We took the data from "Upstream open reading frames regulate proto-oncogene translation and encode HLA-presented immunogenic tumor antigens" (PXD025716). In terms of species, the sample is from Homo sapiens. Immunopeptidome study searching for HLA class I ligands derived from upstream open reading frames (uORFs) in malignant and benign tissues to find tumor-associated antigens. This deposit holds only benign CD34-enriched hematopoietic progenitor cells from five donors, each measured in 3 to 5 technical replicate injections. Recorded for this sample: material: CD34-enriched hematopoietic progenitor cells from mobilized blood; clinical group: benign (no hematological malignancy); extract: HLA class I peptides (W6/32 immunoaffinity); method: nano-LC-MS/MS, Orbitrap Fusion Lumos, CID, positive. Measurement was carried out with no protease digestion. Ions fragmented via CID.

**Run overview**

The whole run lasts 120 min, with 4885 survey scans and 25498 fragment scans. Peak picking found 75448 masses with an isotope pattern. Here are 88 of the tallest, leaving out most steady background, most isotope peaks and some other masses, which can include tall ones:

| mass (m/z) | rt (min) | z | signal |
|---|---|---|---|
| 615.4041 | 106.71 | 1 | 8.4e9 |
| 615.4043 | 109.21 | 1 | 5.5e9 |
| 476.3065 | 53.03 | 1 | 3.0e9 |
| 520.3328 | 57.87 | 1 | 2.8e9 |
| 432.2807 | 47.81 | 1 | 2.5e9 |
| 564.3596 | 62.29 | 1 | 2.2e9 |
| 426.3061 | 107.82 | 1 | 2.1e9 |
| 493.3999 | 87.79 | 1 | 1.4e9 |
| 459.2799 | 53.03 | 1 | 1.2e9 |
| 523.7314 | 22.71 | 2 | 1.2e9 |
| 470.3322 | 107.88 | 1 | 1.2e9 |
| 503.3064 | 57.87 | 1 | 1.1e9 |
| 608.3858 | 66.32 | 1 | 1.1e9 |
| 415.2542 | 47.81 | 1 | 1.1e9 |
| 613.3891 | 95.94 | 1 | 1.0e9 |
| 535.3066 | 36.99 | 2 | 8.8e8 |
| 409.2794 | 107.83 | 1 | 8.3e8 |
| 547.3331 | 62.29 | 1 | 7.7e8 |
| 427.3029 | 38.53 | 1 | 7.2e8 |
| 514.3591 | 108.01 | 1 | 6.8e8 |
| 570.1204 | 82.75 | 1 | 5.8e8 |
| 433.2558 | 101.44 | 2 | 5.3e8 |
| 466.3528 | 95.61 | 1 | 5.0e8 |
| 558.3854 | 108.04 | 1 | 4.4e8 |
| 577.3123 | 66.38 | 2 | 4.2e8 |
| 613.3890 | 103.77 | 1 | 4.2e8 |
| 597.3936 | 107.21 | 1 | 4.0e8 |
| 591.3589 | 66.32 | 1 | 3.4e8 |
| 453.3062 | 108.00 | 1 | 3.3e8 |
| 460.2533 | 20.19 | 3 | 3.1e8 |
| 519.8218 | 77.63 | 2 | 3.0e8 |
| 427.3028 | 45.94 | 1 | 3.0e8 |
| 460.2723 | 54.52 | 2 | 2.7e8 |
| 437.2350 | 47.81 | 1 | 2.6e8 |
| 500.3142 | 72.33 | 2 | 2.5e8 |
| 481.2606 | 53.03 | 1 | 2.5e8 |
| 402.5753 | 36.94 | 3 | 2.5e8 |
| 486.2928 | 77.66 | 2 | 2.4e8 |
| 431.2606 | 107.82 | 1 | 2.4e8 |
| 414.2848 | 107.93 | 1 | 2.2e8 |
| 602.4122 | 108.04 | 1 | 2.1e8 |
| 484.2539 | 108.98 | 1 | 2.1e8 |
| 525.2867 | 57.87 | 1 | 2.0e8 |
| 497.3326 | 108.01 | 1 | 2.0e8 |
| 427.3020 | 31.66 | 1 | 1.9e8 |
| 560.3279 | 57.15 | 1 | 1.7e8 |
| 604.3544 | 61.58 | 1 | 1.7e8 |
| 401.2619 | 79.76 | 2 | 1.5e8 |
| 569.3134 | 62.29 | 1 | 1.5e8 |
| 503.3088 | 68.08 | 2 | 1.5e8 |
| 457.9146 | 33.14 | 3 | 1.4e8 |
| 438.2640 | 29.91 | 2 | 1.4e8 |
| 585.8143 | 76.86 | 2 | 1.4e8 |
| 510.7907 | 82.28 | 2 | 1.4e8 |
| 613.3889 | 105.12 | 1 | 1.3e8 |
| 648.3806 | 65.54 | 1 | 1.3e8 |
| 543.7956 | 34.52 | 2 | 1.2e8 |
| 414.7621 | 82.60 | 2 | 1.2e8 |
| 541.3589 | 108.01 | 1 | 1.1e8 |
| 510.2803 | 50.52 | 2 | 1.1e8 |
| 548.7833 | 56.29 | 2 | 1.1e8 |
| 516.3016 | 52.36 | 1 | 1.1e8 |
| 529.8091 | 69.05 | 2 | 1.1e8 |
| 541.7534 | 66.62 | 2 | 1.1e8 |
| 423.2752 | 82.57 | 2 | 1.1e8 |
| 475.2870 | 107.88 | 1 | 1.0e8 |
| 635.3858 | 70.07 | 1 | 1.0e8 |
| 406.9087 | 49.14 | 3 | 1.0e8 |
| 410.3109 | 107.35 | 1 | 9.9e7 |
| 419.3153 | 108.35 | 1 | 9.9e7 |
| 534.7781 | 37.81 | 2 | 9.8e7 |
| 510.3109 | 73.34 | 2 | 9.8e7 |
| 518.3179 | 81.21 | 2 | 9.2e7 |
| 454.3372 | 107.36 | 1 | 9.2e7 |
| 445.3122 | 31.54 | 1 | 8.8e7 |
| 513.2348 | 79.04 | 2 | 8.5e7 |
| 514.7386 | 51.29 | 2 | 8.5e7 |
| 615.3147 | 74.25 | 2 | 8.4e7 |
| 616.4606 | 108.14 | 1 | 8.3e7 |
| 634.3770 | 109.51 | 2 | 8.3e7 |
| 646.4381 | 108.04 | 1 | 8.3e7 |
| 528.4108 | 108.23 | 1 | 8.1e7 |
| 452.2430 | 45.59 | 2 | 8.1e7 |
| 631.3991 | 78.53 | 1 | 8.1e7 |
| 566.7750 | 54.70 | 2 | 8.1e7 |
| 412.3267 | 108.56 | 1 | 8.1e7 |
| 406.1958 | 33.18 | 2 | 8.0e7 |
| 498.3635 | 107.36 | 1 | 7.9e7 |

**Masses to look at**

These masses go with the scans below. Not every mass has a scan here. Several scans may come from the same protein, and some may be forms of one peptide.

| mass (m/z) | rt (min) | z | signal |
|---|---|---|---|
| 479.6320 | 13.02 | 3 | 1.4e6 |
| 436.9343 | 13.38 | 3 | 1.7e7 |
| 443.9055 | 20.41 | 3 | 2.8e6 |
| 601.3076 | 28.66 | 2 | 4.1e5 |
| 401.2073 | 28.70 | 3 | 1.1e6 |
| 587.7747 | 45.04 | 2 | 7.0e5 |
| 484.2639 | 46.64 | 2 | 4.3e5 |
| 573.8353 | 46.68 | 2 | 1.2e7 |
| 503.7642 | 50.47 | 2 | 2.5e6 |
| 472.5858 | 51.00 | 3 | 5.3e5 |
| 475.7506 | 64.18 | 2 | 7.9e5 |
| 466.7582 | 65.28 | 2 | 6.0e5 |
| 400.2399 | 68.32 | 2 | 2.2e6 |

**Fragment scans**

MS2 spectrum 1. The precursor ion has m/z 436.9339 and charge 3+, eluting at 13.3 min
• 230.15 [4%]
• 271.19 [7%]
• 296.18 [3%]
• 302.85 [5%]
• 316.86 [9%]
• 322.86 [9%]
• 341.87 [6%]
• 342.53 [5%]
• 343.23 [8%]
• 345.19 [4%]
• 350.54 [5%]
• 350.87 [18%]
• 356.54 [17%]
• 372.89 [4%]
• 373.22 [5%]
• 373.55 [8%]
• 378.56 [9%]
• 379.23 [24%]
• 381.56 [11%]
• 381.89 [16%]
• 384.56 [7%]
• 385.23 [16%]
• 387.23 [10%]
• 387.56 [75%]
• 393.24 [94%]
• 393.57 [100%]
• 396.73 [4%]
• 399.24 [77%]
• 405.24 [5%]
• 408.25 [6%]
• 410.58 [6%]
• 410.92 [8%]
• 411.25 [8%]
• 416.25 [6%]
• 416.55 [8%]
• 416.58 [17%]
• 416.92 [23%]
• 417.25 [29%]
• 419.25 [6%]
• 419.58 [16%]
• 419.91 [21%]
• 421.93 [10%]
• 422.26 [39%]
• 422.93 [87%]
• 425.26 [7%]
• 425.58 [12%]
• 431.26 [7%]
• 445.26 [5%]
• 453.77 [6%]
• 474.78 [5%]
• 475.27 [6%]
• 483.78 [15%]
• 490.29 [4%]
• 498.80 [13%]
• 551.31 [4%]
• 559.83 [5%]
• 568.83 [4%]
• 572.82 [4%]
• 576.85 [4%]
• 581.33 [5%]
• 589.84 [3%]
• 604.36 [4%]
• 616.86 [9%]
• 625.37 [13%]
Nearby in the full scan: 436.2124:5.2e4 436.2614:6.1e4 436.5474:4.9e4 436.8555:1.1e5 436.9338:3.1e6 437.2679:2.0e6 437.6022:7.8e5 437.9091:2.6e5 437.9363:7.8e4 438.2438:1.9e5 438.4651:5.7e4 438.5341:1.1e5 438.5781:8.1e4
Sequence: RRHWRRTKL
Estimated confidence: fairly high
Source protein: Large ribosomal subunit protein eL39 (RPL39, P62891) (or a close relative)
Matched peaks:
296.18: b2-NH3
343.23: y3-H2O
396.73: b5 2+
431.26: prec-NH3 3+
474.78: b6 2+
490.29: y7-NH3 2+
498.80: y7 2+
576.85: y8 2+

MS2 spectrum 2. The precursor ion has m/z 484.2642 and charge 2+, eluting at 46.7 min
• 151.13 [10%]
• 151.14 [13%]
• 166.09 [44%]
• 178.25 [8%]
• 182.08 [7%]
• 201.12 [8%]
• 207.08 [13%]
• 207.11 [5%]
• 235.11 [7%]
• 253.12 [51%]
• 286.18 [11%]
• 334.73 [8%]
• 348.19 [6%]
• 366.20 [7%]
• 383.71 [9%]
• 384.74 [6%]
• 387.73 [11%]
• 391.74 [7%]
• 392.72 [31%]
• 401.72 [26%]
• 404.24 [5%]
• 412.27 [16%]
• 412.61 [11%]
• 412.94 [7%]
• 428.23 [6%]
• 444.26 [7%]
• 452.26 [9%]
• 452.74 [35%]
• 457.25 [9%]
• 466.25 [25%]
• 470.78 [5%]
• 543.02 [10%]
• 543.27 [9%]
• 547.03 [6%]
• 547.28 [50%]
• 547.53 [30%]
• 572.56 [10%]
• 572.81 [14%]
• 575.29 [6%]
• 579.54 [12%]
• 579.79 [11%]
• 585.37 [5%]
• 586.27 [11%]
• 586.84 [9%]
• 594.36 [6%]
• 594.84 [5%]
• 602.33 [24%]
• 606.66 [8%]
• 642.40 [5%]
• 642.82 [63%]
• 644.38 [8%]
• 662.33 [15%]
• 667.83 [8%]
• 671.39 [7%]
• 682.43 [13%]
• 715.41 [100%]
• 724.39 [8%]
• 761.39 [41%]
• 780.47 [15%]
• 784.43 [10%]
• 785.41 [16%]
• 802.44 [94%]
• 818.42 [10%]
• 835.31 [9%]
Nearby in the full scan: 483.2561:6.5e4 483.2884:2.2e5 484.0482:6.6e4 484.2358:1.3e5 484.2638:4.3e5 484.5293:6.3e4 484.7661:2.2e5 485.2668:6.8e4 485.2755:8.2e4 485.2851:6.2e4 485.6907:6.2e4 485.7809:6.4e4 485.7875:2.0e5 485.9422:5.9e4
Sequence: SRLSGTLSF
Estimated confidence: fairly high
Close rivals: SERKTISF (very low)
Source protein: Sorting nexin-21 (SNX21, Q969T3)
Matched peaks, assuming the first:
166.09: y1
201.12: internal LS
235.11: y2-H2O
253.12: y2
348.19: y3-H2O
366.20: y3
392.72: b8-H2O 2+
401.72: b8 2+
602.33: b6
715.41: b7
724.39: y7
784.43: b8-H2O
785.41: b8-NH3
802.44: b8

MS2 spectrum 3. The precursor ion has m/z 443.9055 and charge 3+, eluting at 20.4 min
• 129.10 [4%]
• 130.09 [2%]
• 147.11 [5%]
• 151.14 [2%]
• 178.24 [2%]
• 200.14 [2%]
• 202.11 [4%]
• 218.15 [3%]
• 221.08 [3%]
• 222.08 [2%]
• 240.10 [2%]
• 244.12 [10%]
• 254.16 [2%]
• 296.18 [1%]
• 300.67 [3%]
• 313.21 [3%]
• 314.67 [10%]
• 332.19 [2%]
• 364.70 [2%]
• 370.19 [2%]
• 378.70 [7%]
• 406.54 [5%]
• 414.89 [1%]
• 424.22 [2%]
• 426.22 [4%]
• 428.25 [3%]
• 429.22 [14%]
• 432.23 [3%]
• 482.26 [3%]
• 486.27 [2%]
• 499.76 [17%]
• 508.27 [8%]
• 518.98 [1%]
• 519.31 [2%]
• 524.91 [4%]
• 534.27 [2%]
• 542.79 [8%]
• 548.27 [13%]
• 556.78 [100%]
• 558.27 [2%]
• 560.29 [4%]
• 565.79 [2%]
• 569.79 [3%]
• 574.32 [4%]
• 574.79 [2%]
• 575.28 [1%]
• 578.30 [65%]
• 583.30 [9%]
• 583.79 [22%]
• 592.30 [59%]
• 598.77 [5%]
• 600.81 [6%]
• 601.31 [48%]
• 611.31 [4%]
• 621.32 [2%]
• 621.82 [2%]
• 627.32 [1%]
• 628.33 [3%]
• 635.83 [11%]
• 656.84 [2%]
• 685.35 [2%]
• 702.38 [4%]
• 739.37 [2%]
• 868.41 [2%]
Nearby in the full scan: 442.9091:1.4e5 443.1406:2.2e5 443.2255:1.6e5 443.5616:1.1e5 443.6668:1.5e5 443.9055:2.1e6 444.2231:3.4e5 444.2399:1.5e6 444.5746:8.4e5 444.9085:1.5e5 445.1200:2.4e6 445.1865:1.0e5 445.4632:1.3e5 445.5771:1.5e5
Sequence: RRWEQELNAK
Estimated confidence: high
Source protein: Histone-lysine N-methyltransferase SUV39H1 (SUV39H1, O43463)
Matched peaks:
129.10: y1-H2O
130.09: y1-NH3
147.11: y1
200.14: y2-H2O
218.15: y2
296.18: b2-NH3
313.21: b2
314.67: b4 2+
332.19: y3
370.19: b5-NH3 2+
378.70: b5 2+
428.25: y4-NH3
482.26: b3-NH3
499.76: b7 2+
548.27: b8-NH3 2+
556.78: b8 2+
574.32: y5
578.30: y9-H2O 2+
583.30: b9-H2O 2+
583.79: b9-NH3 2+
592.30: b9 2+
611.31: b4-NH3
628.33: b4
685.35: y6-NH3
702.38: y6
739.37: b5-NH3
868.41: b6-NH3

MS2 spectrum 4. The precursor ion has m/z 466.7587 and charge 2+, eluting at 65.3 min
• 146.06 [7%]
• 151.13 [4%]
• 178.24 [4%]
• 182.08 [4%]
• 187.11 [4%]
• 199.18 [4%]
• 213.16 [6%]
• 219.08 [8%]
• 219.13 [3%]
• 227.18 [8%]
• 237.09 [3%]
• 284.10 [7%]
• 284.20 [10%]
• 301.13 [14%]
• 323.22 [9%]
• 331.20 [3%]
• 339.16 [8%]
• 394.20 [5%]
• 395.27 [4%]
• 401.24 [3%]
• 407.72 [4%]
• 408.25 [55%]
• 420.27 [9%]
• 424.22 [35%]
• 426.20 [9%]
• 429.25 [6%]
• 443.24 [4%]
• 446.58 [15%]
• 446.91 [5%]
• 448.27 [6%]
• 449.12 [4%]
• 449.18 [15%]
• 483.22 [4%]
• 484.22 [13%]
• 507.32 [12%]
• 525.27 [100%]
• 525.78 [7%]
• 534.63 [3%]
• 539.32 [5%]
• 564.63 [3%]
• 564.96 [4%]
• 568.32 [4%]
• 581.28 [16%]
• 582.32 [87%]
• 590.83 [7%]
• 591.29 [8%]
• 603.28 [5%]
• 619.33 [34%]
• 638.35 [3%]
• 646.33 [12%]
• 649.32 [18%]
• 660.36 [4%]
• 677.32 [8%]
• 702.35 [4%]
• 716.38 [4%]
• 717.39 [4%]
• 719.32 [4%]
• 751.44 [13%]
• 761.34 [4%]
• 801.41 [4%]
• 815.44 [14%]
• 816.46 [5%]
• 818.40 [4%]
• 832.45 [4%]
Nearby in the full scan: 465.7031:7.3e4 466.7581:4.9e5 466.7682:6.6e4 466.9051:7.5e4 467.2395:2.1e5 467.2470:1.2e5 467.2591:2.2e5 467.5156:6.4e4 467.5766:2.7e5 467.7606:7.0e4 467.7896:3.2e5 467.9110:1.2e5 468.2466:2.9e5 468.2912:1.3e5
Sequence: AEPGAVLLY
Estimated confidence: medium
Close rivals: IVAPGTFEV (very low)
Source protein: Conserved oligomeric Golgi complex subunit 6 (COG6, Q9Y2V7), if the peptide is right
Matched peaks, assuming the first:
182.08: y1
284.20: internal AVL
408.25: y3
426.20: b5
507.32: y4
525.27: b6
638.35: b7
751.44: b8

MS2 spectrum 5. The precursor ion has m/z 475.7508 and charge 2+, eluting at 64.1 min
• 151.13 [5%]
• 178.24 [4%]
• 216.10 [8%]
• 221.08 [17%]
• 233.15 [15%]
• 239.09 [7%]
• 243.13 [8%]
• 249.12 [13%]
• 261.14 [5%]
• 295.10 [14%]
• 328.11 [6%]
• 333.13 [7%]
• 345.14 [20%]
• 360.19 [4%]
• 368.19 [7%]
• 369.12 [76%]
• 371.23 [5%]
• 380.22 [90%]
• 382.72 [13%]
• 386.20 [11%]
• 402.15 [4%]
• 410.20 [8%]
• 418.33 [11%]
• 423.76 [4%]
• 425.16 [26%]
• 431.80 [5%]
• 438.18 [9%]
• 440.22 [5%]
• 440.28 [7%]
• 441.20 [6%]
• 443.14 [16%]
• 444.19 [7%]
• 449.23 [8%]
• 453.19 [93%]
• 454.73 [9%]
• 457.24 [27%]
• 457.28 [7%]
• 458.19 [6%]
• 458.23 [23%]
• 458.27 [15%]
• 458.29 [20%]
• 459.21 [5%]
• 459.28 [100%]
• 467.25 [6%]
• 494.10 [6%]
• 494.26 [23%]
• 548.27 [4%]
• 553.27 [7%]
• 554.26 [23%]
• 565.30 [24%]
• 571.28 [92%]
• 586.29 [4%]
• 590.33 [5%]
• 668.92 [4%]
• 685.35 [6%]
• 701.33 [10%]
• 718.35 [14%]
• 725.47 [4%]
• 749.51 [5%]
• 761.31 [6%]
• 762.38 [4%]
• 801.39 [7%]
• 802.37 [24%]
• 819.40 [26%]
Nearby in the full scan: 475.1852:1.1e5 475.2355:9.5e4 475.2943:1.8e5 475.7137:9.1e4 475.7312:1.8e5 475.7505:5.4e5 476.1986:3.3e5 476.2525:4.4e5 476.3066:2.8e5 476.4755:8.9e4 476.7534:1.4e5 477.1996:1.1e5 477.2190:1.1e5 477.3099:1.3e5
Sequence: GLSQANFTL
Estimated confidence: high
Source protein: Leukocyte immunoglobulin-like receptor subfamily A member 1 (LILRA1, O75019) (or a close relative)
Matched peaks:
233.15: y2
368.19: b4-H2O
380.22: y3
386.20: b4
440.22: b5-NH3
457.24: b5
494.26: y4
548.27: y5-NH3
553.27: b6-H2O
554.26: b6-NH3
565.30: y5
571.28: b6
701.33: b7-NH3
718.35: b7
762.38: y7-H2O
801.39: b8-H2O
802.37: b8-NH3
819.40: b8

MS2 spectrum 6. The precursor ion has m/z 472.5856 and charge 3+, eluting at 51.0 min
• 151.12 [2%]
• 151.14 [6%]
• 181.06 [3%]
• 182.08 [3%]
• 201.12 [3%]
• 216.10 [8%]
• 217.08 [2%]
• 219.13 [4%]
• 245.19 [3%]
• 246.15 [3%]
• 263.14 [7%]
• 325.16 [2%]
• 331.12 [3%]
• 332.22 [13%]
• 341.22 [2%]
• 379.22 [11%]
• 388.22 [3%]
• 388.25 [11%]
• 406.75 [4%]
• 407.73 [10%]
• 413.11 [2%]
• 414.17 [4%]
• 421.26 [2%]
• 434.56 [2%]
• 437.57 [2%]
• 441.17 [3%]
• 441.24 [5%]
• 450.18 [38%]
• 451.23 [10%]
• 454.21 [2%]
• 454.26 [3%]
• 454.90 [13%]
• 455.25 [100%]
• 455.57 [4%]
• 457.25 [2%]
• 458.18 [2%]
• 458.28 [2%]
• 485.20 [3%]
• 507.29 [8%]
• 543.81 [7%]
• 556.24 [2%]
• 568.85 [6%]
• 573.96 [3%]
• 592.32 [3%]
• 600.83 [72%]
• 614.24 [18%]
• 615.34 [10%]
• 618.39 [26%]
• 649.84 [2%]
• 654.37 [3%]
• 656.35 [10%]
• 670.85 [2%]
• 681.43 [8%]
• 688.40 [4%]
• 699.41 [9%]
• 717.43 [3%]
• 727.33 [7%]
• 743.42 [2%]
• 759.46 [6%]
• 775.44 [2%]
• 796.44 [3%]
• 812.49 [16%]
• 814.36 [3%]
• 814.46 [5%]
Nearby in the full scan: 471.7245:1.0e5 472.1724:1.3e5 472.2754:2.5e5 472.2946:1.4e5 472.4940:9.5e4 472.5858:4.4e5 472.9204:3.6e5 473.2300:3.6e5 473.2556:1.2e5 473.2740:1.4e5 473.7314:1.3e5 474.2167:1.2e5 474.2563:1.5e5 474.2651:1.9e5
Sequence: SQNYRLFFKNV
Estimated confidence: high
Source protein: Inorganic pyrophosphatase 2, mitochondrial (PPA2, Q9H2U2)
Matched peaks:
216.10: b2
325.16: b5 2+
507.29: y4
543.81: y8 2+
592.32: y9-NH3 2+
600.83: y9 2+
649.84: b10 2+
654.37: y5
656.35: y10-NH3 2+
Further peaks fit a co-eluting peptide: SENPGEISL (2+, m/z 473.23): b2 217.08, y2 219.13, b3 331.12, y3 332.22, b5 485.20, b6 614.24, y6 615.34, b7 727.33, b8 814.36

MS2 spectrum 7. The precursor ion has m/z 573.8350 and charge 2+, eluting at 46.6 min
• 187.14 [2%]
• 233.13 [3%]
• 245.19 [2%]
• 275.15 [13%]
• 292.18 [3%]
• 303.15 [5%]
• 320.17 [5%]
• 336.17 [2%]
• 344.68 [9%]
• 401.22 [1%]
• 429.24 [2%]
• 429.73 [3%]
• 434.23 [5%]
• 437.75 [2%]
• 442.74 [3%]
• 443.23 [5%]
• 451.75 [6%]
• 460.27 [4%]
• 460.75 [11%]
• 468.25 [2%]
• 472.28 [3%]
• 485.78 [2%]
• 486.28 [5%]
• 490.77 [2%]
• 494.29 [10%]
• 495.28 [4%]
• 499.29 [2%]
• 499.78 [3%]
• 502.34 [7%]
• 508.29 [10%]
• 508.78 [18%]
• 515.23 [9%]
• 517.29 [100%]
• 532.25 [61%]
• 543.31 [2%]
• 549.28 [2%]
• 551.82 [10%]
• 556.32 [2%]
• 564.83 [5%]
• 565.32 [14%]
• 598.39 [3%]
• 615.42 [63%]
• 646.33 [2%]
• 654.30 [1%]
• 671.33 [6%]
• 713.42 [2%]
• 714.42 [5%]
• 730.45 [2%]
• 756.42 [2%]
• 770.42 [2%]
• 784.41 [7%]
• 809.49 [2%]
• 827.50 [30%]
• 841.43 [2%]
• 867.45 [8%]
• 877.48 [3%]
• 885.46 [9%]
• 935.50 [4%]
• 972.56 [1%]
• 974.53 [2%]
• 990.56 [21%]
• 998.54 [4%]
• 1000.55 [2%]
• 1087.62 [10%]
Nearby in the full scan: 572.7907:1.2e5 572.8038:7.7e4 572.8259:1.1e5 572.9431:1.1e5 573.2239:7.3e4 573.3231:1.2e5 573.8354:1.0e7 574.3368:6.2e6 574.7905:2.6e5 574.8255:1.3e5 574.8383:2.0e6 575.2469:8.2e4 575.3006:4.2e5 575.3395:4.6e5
Sequence: RYPDRITLI
Estimated confidence: high
Source protein: Serine/threonine-protein phosphatase 4 catalytic subunit (PPP4C, P60510)
Matched peaks:
245.19: y2
292.18: a2
303.15: b2-NH3
320.17: b2
336.17: b5-NH3 2+
344.68: b5 2+
401.22: b6 2+
442.74: b7-H2O 2+
443.23: b7-NH3 2+
451.75: b7 2+
499.29: b8-H2O 2+
499.78: b8-NH3 2+
508.29: b8 2+
515.23: b4-NH3
532.25: b4
564.83: prec-H2O 2+
565.32: prec-NH3 2+
598.39: y5-NH3
615.42: y5
671.33: b5-NH3
713.42: y6-NH3
730.45: y6
784.41: b6-NH3
809.49: y7-H2O
827.50: y7
885.46: b7-NH3
972.56: y8-H2O
990.56: y8
998.54: b8-NH3

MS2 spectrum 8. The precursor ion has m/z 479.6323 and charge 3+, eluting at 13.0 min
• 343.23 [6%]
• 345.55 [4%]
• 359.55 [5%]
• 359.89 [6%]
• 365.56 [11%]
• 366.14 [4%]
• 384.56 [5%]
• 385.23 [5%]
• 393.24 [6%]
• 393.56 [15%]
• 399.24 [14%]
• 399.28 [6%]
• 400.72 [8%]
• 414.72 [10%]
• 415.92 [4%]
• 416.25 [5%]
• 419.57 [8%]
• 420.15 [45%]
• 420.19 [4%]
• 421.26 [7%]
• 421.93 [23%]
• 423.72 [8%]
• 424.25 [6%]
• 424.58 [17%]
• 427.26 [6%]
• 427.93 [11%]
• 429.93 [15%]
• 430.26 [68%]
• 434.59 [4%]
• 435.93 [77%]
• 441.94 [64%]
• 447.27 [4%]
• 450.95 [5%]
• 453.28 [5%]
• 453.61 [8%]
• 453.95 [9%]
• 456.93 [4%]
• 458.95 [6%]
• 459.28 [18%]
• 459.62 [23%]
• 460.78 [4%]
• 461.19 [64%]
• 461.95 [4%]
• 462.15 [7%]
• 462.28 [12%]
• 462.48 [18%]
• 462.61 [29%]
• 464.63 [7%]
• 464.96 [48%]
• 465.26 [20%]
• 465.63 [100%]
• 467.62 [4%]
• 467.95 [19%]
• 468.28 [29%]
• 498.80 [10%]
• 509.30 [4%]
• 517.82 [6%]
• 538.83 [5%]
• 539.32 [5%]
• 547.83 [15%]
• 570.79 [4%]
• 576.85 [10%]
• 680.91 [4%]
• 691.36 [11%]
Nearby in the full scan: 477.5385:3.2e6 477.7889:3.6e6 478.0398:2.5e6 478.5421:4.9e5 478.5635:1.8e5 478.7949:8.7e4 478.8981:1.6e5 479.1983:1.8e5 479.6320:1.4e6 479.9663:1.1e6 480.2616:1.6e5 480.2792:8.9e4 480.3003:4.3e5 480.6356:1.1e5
Compared with scan 1, the neutral mass is about 128.10 Da heavier. Shared peaks include scan 1's y7 2+ and y8 2+. Shifted by that mass, divided by the ion's charge: scan 1's b5 2+ to 460.78 (b6 2+ here), b6 2+ to 538.83 (b7 2+ here).
Sequence: KRRHWRRTKL
Estimated confidence: fairly high
Source protein: Large ribosomal subunit protein eL39 (RPL39, P62891) (or a close relative)
Matched peaks:
343.23: y3-H2O
421.26: y6-H2O 2+
460.78: b6 2+
498.80: y7 2+
538.83: b7 2+
539.32: b7 2+ iso1
576.85: y8 2+

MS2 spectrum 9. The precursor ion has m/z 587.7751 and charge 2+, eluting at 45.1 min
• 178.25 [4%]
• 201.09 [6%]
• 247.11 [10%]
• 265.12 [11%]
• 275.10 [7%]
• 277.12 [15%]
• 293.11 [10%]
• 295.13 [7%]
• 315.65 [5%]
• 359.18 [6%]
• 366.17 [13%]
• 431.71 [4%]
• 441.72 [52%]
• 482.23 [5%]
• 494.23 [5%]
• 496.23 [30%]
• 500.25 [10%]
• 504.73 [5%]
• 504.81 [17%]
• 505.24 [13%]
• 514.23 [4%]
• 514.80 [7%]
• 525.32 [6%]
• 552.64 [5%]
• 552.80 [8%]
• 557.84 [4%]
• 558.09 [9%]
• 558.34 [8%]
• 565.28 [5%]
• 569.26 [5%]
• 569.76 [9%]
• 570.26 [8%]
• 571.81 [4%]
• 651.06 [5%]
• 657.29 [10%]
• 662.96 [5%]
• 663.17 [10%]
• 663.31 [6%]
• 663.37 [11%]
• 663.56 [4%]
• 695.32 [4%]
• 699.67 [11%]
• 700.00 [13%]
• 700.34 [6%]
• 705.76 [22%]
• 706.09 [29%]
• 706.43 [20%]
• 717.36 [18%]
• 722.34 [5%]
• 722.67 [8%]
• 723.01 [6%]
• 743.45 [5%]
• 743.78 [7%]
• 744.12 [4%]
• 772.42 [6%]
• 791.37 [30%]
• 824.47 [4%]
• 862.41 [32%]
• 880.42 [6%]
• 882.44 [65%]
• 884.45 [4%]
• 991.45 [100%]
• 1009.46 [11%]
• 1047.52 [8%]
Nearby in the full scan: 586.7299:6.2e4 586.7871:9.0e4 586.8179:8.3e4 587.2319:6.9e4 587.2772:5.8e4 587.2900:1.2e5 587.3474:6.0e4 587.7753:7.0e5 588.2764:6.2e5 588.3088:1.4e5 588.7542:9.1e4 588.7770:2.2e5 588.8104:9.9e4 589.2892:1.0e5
Sequence: EYPKYQAEF
Estimated confidence: high
Source protein: Leukocyte immunoglobulin-like receptor subfamily A member 1 (LILRA1, O75019) (or a close relative)
Matched peaks:
201.09: internal AE
265.12: a2
275.10: b2-H2O
277.12: y2-H2O
293.11: b2
295.13: y2
366.17: y3
431.71: b7-H2O 2+
441.72: y7 2+
494.23: y4
496.23: b8-H2O 2+
500.25: b4-H2O
505.24: b8 2+
657.29: y5
663.31: b5-H2O
717.36: internal PKYQAE
791.37: b6-H2O
862.41: b7-H2O
880.42: b7
882.44: y7
991.45: b8-H2O
1009.46: b8

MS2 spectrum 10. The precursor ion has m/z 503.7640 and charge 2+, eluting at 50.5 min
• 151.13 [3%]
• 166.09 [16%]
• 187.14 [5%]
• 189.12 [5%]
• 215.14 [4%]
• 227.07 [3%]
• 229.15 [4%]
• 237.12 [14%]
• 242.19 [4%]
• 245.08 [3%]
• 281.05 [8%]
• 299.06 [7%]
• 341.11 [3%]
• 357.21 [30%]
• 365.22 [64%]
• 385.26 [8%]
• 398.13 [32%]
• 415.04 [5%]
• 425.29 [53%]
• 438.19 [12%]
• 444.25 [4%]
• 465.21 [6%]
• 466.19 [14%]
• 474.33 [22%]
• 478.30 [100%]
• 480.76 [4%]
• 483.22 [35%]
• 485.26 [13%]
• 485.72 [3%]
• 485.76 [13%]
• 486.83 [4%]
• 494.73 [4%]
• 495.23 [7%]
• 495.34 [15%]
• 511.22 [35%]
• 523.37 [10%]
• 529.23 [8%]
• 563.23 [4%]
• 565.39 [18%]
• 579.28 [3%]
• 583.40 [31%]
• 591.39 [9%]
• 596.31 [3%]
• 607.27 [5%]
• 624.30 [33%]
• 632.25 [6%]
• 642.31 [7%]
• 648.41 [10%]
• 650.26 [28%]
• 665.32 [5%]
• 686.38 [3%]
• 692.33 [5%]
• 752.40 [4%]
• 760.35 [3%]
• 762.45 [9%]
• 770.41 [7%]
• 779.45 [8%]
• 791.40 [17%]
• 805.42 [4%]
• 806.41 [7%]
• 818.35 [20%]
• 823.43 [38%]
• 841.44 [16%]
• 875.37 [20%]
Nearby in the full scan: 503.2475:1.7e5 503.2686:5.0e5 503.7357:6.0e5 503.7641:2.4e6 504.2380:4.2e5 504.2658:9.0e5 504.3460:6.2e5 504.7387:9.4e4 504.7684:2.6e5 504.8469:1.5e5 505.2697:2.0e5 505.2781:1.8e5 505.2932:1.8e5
Sequence: EDNGIIKAF
Estimated confidence: high
Source protein: Large ribosomal subunit protein uL4 (RPL4, P36578)
Matched peaks:
166.09: y1
227.07: b2-H2O
237.12: y2
242.19: internal IK
245.08: b2
341.11: b3-H2O
365.22: y3
398.13: b4-H2O
478.30: y4
511.22: b5-H2O
529.23: b5
591.39: y5
624.30: b6-H2O
642.31: b6
648.41: y6
752.40: b7-H2O
762.45: y7
770.41: b7
823.43: b8-H2O
841.44: b8

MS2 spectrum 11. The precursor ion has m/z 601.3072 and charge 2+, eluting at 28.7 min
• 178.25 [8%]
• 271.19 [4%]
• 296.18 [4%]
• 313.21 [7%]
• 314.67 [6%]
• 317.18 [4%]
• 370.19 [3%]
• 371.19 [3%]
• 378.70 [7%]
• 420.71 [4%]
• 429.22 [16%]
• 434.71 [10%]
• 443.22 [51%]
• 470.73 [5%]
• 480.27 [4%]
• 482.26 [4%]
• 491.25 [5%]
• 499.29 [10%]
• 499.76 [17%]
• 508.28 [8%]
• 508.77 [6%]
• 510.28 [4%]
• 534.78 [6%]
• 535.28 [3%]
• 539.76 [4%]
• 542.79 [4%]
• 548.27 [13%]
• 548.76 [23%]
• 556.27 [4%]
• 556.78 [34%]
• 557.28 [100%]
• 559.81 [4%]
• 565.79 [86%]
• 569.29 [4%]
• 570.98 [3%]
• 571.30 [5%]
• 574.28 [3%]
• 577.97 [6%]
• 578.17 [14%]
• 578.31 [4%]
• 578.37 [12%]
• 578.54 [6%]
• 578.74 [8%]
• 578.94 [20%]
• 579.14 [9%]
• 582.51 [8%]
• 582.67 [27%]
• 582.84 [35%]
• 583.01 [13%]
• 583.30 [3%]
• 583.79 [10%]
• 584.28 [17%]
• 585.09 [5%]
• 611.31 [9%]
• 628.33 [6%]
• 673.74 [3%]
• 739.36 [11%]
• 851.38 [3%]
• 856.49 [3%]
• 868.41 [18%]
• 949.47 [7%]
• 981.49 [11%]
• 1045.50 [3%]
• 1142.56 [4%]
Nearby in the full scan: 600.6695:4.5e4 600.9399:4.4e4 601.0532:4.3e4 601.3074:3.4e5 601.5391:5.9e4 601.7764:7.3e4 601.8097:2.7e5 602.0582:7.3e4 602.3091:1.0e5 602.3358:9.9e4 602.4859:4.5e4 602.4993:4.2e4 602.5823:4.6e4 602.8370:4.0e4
Against scan 3, this peptide measures about 128.09 Da lighter. Recurring here: scan 3's b2, b4, b4 2+, b5 2+, b7 2+ and b8 2+. Moved by the same mass: scan 3's y6 to 574.28 (y5 here).
Sequence: RRWEQELNA
Estimated confidence: high
Source protein: Histone-lysine N-methyltransferase SUV39H1 (SUV39H1, O43463)
Matched peaks:
296.18: b2-NH3
313.21: b2
314.67: b4 2+
317.18: y3
370.19: b5-NH3 2+
371.19: internal QEL
378.70: b5 2+
434.71: b6-NH3 2+
443.22: b6 2+
482.26: b3-NH3
491.25: b7-NH3 2+
499.29: b3
499.76: b7 2+
548.27: b8-NH3 2+
556.27: y5-H2O
556.78: b8 2+
574.28: y5
611.31: b4-NH3
628.33: b4
739.36: b5-NH3
868.41: b6-NH3
981.49: b7-NH3
1045.50: y8

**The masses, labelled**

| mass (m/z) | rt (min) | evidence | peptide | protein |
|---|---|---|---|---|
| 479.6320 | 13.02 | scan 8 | KRRHWRRTKL | RPL39 (or a close relative) |
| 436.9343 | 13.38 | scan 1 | RRHWRRTKL | RPL39 (or a close relative) |
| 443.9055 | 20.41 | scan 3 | RRWEQELNAK | SUV39H1 |
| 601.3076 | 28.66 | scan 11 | RRWEQELNA | SUV39H1 |
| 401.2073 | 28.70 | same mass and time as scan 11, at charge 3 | RRWEQELNA | SUV39H1 |
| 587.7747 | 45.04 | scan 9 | EYPKYQAEF | LILRA1 (or a close relative) |
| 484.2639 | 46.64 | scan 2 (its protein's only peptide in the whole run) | SRLSGTLSF | SNX21 (rests on one peptide) |
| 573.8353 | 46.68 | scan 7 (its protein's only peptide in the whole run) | RYPDRITLI | PPP4C (rests on one peptide) |
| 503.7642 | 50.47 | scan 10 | EDNGIIKAF | RPL4 |
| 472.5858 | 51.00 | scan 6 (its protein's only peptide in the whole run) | SQNYRLFFKNV | PPA2 (rests on one peptide) |
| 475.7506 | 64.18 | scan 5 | GLSQANFTL | LILRA1 (or a close relative) |
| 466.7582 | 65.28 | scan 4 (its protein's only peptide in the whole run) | AEPGAVLLY (uncertain) | COG6, if the peptide is right (rests on one peptide) |
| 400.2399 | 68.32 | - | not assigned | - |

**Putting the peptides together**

- Scans 1 and 8: 2 peptides of Large ribosomal subunit protein eL39 (RPL39, P62891). These scans cover residues 40-49 of its 51 residues. Each could also come from a close relative.
- Scans 3 and 11: 2 peptides of Histone-lysine N-methyltransferase SUV39H1 (SUV39H1, O43463). These scans cover residues 129-138 of its 412 residues.
- Scans 5 and 9: 2 peptides of Leukocyte immunoglobulin-like receptor subfamily A member 1 (LILRA1, O75019). These scans cover residues 276-284 and 374-382 of its 489 residues. Each could also come from a close relative.